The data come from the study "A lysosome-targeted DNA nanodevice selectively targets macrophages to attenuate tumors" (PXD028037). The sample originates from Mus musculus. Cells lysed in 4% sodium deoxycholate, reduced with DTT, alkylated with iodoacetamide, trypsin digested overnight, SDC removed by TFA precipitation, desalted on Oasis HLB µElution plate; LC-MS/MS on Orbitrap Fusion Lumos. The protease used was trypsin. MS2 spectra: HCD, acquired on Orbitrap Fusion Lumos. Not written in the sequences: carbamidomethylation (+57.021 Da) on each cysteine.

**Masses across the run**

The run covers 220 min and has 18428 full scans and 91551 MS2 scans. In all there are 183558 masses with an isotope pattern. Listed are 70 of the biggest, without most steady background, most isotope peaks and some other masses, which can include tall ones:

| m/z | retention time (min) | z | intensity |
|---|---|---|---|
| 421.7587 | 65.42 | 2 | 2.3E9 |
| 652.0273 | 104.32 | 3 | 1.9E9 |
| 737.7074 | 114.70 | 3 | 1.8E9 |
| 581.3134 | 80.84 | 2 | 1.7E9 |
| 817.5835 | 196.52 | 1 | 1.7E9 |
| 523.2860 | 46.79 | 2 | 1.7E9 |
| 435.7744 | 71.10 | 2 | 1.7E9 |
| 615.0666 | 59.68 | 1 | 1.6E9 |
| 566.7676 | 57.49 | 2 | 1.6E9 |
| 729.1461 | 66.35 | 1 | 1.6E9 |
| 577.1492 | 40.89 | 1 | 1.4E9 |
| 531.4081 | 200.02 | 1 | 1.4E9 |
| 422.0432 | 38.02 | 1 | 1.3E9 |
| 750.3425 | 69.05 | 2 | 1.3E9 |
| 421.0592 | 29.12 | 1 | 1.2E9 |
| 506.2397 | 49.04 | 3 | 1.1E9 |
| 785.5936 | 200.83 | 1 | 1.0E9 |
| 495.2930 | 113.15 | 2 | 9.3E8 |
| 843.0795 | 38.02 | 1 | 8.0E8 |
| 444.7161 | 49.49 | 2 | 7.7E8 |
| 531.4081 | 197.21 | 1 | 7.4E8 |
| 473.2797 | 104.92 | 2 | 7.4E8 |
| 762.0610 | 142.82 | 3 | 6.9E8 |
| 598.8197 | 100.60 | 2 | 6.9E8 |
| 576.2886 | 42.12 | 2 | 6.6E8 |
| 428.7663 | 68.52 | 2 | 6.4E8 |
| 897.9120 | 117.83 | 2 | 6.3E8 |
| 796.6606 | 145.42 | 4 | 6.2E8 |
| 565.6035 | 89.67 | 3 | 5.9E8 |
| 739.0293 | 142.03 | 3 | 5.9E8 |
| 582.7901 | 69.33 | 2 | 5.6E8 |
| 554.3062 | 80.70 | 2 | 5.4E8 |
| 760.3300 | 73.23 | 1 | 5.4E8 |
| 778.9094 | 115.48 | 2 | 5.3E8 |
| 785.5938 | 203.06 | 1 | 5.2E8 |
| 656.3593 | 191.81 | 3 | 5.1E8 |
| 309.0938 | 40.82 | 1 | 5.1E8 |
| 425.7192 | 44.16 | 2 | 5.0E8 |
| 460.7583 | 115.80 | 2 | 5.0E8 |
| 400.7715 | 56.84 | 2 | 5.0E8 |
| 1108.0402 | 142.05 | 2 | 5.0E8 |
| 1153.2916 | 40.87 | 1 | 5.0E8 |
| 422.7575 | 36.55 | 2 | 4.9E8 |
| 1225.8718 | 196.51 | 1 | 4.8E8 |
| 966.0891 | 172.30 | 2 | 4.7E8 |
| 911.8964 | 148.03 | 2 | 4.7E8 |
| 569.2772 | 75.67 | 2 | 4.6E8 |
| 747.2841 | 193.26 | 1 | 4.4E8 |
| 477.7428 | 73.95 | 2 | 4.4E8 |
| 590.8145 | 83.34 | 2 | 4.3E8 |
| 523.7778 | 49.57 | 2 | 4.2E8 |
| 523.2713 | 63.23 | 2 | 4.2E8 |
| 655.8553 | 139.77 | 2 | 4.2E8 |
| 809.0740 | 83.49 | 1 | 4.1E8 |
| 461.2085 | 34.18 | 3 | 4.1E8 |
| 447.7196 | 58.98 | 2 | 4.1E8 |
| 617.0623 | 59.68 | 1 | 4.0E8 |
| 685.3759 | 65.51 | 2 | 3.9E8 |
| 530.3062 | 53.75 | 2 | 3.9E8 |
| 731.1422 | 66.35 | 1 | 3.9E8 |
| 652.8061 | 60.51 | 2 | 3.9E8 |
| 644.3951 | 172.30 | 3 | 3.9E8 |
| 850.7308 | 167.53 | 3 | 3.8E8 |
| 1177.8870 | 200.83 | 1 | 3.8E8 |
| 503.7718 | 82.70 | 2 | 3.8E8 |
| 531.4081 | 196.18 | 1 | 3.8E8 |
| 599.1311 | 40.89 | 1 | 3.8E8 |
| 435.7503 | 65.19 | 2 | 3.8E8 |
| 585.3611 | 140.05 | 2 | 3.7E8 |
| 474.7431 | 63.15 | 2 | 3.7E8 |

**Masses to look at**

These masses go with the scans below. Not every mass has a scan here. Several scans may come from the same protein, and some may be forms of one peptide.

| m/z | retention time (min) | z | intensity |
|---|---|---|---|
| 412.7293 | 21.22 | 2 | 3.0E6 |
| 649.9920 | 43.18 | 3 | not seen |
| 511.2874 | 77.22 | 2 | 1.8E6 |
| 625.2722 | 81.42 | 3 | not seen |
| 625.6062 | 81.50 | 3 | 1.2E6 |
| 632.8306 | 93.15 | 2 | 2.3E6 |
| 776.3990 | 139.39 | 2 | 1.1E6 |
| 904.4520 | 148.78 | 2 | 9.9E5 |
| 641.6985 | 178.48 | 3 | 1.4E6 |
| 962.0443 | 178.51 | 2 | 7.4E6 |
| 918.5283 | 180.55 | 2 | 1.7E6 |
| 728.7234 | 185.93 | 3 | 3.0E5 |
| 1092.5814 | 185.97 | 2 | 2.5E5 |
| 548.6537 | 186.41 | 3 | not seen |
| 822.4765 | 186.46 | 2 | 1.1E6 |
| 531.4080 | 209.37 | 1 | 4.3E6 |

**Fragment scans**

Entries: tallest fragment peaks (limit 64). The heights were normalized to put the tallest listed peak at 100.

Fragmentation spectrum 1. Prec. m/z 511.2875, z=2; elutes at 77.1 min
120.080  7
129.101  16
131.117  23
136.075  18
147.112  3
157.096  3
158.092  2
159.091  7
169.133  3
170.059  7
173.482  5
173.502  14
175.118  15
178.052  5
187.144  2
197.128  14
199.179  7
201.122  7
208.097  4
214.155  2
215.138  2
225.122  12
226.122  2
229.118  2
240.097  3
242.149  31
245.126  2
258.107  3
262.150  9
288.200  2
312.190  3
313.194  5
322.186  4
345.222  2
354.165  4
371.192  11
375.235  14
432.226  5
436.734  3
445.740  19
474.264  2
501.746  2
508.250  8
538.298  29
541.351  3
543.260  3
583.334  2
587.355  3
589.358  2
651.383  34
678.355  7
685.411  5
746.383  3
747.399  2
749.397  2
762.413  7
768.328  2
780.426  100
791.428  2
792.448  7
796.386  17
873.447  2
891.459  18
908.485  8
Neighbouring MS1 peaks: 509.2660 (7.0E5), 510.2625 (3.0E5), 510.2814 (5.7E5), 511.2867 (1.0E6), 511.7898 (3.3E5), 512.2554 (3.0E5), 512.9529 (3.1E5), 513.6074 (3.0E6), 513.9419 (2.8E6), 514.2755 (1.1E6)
Best candidate: LQELYISR, confident
From: Toll-like receptor 2 (Tlr2, Q9QUN7)
Peak identities: 136.075 (Imm-Y), 158.092 (y_1-NH3), 175.118 (y_1), 201.122 (internal IS), 214.155 (a_2), 225.122 (b_2-NH3), 240.097 (internal QE-H2O), 242.149 (b_2), 245.126 (y_2-NH3), 258.107 (internal QE), 262.150 (y_2), 354.165 (b_3-NH3), 371.192 (b_3), 375.235 (y_3), 445.740 (y_7-H2O^2), 538.298 (y_4), 651.383 (y_5), 762.413 (y_6-H2O), 780.426 (y_6), 891.459 (y_7-NH3), 908.485 (y_7)

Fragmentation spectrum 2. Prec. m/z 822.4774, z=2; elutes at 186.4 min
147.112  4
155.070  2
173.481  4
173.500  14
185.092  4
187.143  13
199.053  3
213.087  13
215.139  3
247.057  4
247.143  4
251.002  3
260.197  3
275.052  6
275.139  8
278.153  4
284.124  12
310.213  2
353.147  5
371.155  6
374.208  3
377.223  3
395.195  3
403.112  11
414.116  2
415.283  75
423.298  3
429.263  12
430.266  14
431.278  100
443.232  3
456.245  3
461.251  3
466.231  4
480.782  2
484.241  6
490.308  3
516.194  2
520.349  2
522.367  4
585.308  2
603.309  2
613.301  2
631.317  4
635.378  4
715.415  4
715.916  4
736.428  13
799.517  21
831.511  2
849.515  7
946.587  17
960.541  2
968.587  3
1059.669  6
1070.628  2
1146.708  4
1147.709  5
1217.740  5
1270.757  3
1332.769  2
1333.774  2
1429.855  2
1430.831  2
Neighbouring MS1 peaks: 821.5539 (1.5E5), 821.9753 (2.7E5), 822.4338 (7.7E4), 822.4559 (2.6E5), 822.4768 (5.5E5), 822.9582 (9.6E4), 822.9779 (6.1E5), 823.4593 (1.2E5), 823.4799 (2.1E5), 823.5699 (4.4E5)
Best candidate: TLPDASLFPVLLVMK, confident
From: Toll-like receptor 2 (Tlr2, Q9QUN7)
Peak identities: 147.112 (y_1), 187.143 (a_2), 215.139 (b_2), 278.153 (y_2), 377.223 (y_3), 490.308 (y_4), 715.415 (y_13^2), 715.916 (y_13^2+i), 799.517 (y_7), 946.587 (y_8), 1059.669 (y_9), 1146.708 (y_10), 1147.709 (y_10+i), 1217.740 (y_11), 1332.769 (y_12), 1333.774 (y_12+i)

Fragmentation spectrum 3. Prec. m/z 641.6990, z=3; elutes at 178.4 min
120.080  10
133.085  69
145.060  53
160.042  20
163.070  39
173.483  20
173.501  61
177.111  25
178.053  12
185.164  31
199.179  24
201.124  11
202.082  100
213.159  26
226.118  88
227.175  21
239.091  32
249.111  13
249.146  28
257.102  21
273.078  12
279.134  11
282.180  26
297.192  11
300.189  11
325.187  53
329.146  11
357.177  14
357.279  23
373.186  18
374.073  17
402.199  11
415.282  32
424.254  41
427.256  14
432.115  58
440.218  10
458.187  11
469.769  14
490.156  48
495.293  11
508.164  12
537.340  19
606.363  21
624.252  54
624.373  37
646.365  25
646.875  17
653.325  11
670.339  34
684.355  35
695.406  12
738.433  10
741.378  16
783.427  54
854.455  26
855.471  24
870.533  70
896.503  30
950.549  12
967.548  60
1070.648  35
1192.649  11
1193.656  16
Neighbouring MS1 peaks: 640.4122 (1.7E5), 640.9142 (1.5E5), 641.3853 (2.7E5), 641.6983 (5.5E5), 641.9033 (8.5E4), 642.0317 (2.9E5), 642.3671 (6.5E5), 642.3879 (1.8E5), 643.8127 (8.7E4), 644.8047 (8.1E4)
Best candidate: LLAEQEVLAPQVVLSLGGS, fairly confident
From: Lysosomal alpha-mannosidase (Man2b1, O09159)
Peak identities: 145.060 (y_2-H2O), 163.070 (y_2), 199.179 (a_2), 202.082 (y_3-H2O), 227.175 (b_2), 282.180 (internal LAP), 300.189 (internal VLS), 325.187 (internal PQV), 329.146 (internal AEQ), 357.177 (internal QEV), 402.199 (y_5-H2O), 424.254 (internal PQVV), 427.256 (b_4), 458.187 (internal AEQE), 537.340 (internal PQVVL), 624.373 (internal PQVVLS), 684.355 (b_6), 783.427 (b_7), 896.503 (b_8), 967.548 (b_9), 1192.649 (b_11), 1193.656 (b_11+i)

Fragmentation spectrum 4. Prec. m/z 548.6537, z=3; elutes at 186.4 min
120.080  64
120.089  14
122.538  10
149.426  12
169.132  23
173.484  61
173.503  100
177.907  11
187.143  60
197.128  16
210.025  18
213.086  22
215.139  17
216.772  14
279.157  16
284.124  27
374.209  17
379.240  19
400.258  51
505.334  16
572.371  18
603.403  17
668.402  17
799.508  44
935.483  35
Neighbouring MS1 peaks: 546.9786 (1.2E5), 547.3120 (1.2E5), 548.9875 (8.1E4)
Best candidate: TLPDASLFPVLLVMK, tentative
From: Toll-like receptor 2 (Tlr2, Q9QUN7), if the peptide is right
Peak identities: 120.080 (Imm-F), 187.143 (a_2), 197.128 (b_2-H2O), 215.139 (b_2), 284.124 (internal PDA), 400.258 (y_7^2), 799.508 (y_7)

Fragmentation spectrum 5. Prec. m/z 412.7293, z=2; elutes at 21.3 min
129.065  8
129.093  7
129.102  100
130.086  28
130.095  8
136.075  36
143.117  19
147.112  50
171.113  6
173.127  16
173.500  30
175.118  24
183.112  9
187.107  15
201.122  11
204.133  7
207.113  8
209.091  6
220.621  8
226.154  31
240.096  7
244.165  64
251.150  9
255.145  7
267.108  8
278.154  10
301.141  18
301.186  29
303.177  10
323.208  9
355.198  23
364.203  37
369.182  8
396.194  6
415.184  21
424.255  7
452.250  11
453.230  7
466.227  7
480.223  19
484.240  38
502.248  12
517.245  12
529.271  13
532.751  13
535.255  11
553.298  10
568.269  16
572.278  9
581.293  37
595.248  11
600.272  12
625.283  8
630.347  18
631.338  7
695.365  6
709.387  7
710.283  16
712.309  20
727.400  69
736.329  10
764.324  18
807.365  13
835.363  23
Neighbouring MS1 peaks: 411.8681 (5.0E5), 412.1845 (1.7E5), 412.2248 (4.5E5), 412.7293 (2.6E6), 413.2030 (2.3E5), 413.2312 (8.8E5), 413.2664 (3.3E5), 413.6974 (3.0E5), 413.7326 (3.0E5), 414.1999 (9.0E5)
Best candidate: EKEPPPK, doubtful or EKPEPPK, doubtful
From: DNA ligase 1 (Lig1, P37913), if the peptide is right
Peak identities, taking the likeliest candidate: 129.102 (y_1-H2O), 130.086 (y_1-NH3), 147.112 (y_1), 226.154 (y_2-H2O), 244.165 (y_2), 323.208 (y_3-H2O), 355.198 (internal KEP), 369.182 (b_3-H2O), 452.250 (internal KEPP), 466.227 (b_4-H2O), 484.240 (b_4), 553.298 (a_5), 581.293 (b_5)

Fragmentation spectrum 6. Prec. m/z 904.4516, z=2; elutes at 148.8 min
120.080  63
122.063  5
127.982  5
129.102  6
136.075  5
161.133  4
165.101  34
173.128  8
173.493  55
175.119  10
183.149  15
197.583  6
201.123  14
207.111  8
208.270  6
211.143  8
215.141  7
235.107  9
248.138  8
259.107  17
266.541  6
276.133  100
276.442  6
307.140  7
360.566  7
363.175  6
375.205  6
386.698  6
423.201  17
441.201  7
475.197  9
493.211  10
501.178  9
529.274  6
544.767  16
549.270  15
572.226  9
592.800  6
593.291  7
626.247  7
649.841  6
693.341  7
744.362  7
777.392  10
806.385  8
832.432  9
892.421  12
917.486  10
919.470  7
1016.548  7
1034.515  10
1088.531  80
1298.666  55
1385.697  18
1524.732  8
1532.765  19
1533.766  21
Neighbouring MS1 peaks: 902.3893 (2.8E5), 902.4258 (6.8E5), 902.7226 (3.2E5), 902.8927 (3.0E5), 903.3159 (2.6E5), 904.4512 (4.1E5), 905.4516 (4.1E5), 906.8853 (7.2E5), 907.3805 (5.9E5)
Best candidate: FQFSPLPVDEVSSPMK, confident
From: Toll-like receptor 2 (Tlr2, Q9QUN7)
Peak identities: 120.080 (Imm-F), 129.102 (y_1-H2O), 183.149 (internal PL-CO), 207.111 (internal FS-CO), 211.143 (internal PL), 235.107 (internal FS), 248.138 (a_2), 259.107 (b_2-NH3), 276.133 (b_2), 375.205 (y_3), 423.201 (b_3), 441.201 (internal PVDE), 493.211 (b_4-NH3), 544.767 (y_10^2), 549.270 (y_5), 592.800 (y_11-NH3^2), 649.841 (y_12^2), 777.392 (y_7), 1088.531 (y_10), 1298.666 (y_12), 1385.697 (y_13), 1532.765 (y_14), 1533.766 (y_14+i)

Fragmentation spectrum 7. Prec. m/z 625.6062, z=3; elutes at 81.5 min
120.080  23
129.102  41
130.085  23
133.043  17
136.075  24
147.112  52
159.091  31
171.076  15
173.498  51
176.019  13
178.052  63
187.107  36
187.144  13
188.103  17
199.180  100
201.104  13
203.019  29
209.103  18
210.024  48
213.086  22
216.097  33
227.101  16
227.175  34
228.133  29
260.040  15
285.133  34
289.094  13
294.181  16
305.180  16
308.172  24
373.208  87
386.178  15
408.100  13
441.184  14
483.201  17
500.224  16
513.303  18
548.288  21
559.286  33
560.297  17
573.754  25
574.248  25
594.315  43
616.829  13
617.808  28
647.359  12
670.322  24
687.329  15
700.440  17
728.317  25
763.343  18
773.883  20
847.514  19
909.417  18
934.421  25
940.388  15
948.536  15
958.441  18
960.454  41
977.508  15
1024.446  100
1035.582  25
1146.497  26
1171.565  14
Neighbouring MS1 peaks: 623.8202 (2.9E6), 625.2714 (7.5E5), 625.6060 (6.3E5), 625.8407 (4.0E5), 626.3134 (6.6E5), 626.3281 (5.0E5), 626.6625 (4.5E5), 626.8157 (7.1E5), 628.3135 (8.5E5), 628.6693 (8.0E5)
Best candidate: NTFHPMPDSCQWPEK at M+1, confident
From: Toll-like receptor 2 (Tlr2, Q9QUN7)
Peak identities: 120.080 (Imm-F), 129.102 (y_1-H2O), 130.085 (y_1-NH3), 133.043 (Imm-C(cam)), 147.112 (y_1), 159.091 (Imm-W), 187.107 (y_3^2), 188.103 (a_2), 216.097 (b_2), 373.208 (y_3), 483.201 (b_4-NH3), 500.224 (b_4), 559.286 (y_4), 573.754 (y_9^2), 670.322 (y_5-NH3), 728.317 (b_6), 934.421 (y_7), 940.388 (b_8), 1146.497 (y_9)

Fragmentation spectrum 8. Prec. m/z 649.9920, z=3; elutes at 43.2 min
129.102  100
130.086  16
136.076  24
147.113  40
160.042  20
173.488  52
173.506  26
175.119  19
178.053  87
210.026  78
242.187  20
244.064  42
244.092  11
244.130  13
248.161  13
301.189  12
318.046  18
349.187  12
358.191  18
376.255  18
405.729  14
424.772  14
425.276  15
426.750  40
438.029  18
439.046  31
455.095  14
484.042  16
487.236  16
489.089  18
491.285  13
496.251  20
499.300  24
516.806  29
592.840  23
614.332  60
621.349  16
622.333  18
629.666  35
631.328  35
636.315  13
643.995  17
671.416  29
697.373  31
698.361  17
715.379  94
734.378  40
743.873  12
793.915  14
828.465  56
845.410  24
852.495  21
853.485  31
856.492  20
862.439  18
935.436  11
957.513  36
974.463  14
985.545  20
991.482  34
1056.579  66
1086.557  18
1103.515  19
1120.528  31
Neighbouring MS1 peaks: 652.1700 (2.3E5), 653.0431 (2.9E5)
Best candidate: RTIQDTLEEQNEDKTK, confident
From: DNA ligase 1 (Lig1, P37913)
Peak identities: 129.102 (y_1-H2O), 130.086 (y_1-NH3), 147.113 (y_1), 248.161 (y_2), 349.187 (b_6-H2O^2), 358.191 (b_6^2), 376.255 (y_3), 405.729 (b_7-H2O^2), 487.236 (y_8-H2O^2), 491.285 (y_4), 496.251 (y_8^2), 499.300 (b_4), 614.332 (b_5), 643.995 (p-H2O^3), 697.373 (b_6-H2O), 698.361 (b_6-NH3), 715.379 (b_6), 734.378 (y_6), 828.465 (b_7), 845.410 (y_7-NH3), 862.439 (y_7), 957.513 (b_8), 974.463 (y_8-NH3), 991.482 (y_8), 1086.557 (b_9), 1103.515 (y_9-NH3), 1120.528 (y_9)

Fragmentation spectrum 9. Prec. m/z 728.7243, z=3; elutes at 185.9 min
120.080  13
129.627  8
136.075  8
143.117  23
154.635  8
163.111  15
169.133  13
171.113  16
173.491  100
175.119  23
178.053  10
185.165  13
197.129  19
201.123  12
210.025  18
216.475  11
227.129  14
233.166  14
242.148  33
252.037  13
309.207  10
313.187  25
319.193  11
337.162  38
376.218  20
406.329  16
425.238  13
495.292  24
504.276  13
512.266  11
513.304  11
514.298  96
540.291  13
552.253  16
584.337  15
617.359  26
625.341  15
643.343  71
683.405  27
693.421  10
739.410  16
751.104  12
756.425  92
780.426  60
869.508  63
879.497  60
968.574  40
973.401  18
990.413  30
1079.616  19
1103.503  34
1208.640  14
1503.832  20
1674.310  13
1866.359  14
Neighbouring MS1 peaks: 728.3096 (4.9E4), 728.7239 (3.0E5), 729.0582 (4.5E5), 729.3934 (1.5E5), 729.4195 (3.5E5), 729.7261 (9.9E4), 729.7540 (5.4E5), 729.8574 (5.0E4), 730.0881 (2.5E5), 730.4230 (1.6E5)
Best candidate: LFDENNDAAILVLLEPIER, fairly confident
From: Toll-like receptor 2 (Tlr2, Q9QUN7)
Peak identities: 120.080 (Imm-F), 175.119 (y_1), 233.166 (a_2), 514.298 (y_4), 643.343 (y_5), 756.425 (y_6), 869.508 (y_7), 968.574 (y_8), 990.413 (b_9), 1103.503 (b_10)
Likely interfering peptide: AVAAASLVPVVESLVYLQTQK/3 at m/z 729.42, with 171.113 (b_2), 242.148 (b_3), 313.187 (b_4), 376.218 (y_3), 504.276 (y_4), 584.337 (b_7), 617.359 (y_5), 683.405 (b_8), 780.426 (y_6), 879.497 (y_7), 1503.832 (y_13)

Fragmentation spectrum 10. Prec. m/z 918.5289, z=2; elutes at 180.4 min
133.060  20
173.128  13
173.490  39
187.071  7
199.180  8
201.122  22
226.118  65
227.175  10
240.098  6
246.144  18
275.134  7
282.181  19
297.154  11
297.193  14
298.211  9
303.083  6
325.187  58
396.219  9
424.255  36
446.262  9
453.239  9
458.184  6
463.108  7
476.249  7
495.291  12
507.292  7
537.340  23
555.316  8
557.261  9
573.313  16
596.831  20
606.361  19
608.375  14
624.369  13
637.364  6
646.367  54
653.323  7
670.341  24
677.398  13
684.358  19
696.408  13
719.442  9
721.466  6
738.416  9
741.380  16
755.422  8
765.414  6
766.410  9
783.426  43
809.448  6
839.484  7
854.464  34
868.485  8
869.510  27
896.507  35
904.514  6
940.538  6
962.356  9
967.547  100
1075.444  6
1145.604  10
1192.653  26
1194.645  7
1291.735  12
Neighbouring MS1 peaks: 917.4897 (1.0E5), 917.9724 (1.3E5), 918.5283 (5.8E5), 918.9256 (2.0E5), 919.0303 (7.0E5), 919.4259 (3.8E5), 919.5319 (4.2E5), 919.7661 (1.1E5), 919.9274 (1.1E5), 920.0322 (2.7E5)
Relative to scan 3, the neutral mass is about 87.03 Da lighter. Recurring here: that scan's b_2, b_6, b_7, b_8, b_9 and b_11.
Best candidate: LLAEQEVLAPQVVLSLGG, confident
From: Lysosomal alpha-mannosidase (Man2b1, O09159)
Peak identities: 133.060 (y_2), 199.180 (a_2), 227.175 (b_2), 246.144 (y_3), 282.181 (internal LAP), 297.154 (internal APQ), 298.211 (b_3), 325.187 (internal PQV), 424.255 (internal PQVV), 446.262 (y_5), 537.340 (internal PQVVL), 555.316 (b_5), 624.369 (internal PQVVLS), 684.358 (b_6), 755.422 (y_8-NH3), 765.414 (b_7-H2O), 766.410 (b_7-NH3), 783.426 (b_7), 869.510 (y_9), 896.507 (b_8), 940.538 (y_10), 967.547 (b_9), 1192.653 (b_11), 1291.735 (b_12)

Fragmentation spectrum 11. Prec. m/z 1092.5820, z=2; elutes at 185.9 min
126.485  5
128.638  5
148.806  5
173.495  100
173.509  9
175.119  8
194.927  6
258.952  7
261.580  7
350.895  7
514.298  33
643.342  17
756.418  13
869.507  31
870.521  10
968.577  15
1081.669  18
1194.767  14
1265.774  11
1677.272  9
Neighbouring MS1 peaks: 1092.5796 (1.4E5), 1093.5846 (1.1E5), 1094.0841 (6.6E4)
Same neutral mass as scan 9, in a different charge state and at about the same time. The peaks in common include that scan's y_1, y_4, y_5, y_6, y_7 and y_8.
Best candidate: LFDENNDAAILVLLEPIER, confident
From: Toll-like receptor 2 (Tlr2, Q9QUN7)
Peak identities: 175.119 (y_1), 514.298 (y_4), 643.342 (y_5), 756.418 (y_6), 869.507 (y_7), 968.577 (y_8), 1081.669 (y_9), 1265.774 (y_11)

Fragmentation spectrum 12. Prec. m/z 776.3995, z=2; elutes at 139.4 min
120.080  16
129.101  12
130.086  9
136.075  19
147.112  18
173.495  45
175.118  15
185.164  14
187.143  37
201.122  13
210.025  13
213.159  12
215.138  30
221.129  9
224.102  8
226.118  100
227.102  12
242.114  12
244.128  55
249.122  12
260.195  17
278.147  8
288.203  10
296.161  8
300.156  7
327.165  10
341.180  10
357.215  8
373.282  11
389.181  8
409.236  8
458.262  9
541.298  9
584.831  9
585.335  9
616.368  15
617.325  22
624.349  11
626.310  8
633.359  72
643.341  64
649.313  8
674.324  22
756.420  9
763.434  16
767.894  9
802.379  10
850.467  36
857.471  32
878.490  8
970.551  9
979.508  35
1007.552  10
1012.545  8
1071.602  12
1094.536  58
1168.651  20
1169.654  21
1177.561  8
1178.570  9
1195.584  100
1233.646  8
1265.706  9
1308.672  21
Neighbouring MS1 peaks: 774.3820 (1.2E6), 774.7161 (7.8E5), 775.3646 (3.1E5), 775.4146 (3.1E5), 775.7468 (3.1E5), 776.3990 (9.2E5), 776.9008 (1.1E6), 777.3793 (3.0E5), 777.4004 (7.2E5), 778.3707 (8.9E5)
Best candidate: GSVLTDESFNELLK, confident
From: Toll-like receptor 2 (Tlr2, Q9QUN7)
Peak identities: 120.080 (Imm-F), 129.101 (y_1-H2O), 130.086 (y_1-NH3), 147.112 (y_1), 185.164 (internal VL-CO), 187.143 (internal LT-CO), 213.159 (internal VL), 215.138 (internal LT), 226.118 (b_3-H2O), 244.128 (b_3), 260.195 (y_2), 357.215 (b_4), 373.282 (y_3), 458.262 (b_5), 616.368 (y_5), 763.434 (y_6), 767.894 (p-NH3^2), 850.467 (y_7), 979.508 (y_8), 1094.536 (y_9), 1177.561 (y_10-H2O), 1178.570 (y_10-NH3), 1195.584 (y_10), 1308.672 (y_11)

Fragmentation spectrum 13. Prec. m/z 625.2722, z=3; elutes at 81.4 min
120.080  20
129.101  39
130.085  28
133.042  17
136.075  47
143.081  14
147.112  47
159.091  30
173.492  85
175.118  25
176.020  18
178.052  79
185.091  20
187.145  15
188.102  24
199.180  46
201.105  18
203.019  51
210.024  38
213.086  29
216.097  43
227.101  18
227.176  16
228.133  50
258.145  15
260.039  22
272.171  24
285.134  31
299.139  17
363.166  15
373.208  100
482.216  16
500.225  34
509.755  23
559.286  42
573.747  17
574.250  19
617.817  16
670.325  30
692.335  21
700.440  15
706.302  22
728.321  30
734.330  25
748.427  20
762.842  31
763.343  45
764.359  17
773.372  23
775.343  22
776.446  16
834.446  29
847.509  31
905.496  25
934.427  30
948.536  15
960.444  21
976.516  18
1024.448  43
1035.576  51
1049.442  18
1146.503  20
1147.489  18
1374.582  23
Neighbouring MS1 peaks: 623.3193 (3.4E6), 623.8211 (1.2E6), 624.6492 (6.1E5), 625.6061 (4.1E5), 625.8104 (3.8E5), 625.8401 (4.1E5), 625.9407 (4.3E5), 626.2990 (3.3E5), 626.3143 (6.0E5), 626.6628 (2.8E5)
Best candidate: NTFHPMPDSCQWPEK, confident
From: Toll-like receptor 2 (Tlr2, Q9QUN7)
Peak identities: 120.080 (Imm-F), 129.101 (y_1-H2O), 130.085 (y_1-NH3), 133.042 (Imm-C(cam)), 147.112 (y_1), 159.091 (Imm-W), 188.102 (a_2), 216.097 (b_2), 258.145 (y_2-H2O), 299.139 (b_5^2), 363.166 (b_3), 373.208 (y_3), 482.216 (b_4-H2O), 500.225 (b_4), 559.286 (y_4), 573.747 (y_9^2), 574.250 (y_9^2+i), 670.325 (y_5-NH3), 728.321 (b_6), 934.427 (y_7), 1049.442 (y_8), 1146.503 (y_9), 1374.582 (y_11)

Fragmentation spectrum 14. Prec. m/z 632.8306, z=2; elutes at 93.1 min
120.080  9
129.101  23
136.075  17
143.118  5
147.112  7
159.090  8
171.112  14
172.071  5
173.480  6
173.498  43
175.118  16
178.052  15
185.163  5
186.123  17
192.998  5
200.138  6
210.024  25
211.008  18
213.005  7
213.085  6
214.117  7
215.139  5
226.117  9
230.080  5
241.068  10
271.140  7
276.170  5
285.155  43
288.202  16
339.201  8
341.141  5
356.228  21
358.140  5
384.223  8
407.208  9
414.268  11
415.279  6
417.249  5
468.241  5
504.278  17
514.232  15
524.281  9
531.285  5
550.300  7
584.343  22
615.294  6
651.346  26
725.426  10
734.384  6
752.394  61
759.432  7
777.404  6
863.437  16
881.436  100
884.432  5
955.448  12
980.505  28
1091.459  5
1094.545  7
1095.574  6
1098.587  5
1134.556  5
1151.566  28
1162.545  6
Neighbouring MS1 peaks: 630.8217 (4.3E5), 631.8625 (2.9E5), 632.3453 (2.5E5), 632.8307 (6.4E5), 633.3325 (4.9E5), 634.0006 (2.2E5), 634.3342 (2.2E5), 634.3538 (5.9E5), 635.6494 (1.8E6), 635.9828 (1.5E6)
Best candidate: IGNVETFSEIR, confident
From: Toll-like receptor 2 (Tlr2, Q9QUN7)
Peak identities: 120.080 (Imm-F), 143.118 (a_2), 171.112 (b_2), 172.071 (internal GN), 175.118 (y_1), 186.123 (internal NV-CO), 214.117 (internal NV), 271.140 (internal GNV), 285.155 (b_3), 288.202 (y_2), 356.228 (a_4), 384.223 (b_4), 417.249 (y_3), 504.278 (y_4), 651.346 (y_5), 734.384 (y_6-H2O), 752.394 (y_6), 881.436 (y_7), 980.505 (y_8), 1094.545 (y_9), 1151.566 (y_10)

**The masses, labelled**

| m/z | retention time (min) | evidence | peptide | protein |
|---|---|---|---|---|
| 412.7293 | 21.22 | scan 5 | EKEPPPK (only a guess) | Lig1, if the peptide is right |
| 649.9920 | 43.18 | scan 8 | RTIQDTLEEQNEDKTK | Lig1 |
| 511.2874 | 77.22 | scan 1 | LQELYISR | Tlr2 |
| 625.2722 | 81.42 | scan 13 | NTFHPMPDSCQWPEK | Tlr2 |
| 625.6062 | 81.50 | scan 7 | NTFHPMPDSCQWPEK at M+1 | Tlr2 |
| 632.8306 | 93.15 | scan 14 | IGNVETFSEIR | Tlr2 |
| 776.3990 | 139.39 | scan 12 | GSVLTDESFNELLK | Tlr2 |
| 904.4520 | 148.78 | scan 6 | FQFSPLPVDEVSSPMK | Tlr2 |
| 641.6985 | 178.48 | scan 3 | LLAEQEVLAPQVVLSLGGS | Man2b1 |
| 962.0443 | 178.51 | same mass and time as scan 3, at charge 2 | LLAEQEVLAPQVVLSLGGS | Man2b1 |
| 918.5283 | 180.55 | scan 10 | LLAEQEVLAPQVVLSLGG | Man2b1 |
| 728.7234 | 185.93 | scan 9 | LFDENNDAAILVLLEPIER | Tlr2 |
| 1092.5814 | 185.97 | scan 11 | LFDENNDAAILVLLEPIER | Tlr2 |
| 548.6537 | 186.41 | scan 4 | TLPDASLFPVLLVMK (uncertain) | Tlr2, if the peptide is right |
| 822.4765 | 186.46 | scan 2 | TLPDASLFPVLLVMK | Tlr2 |
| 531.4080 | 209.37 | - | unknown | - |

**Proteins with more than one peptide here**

- Scans 1, 2, 6, 7, 9, 11, 12, 13 and 14: 7 peptides of Toll-like receptor 2 (Tlr2, Q9QUN7). These scans cover residues 156-166, 237-252, 258-271, 423-437, 479-486, 491-505 and 724-742 of its 784 residues. Scan 4 may belong here too.
- Scans 3 and 10: 2 peptides of Lysosomal alpha-mannosidase (Man2b1, O09159). These scans cover residues 859-877 of its 1013 residues.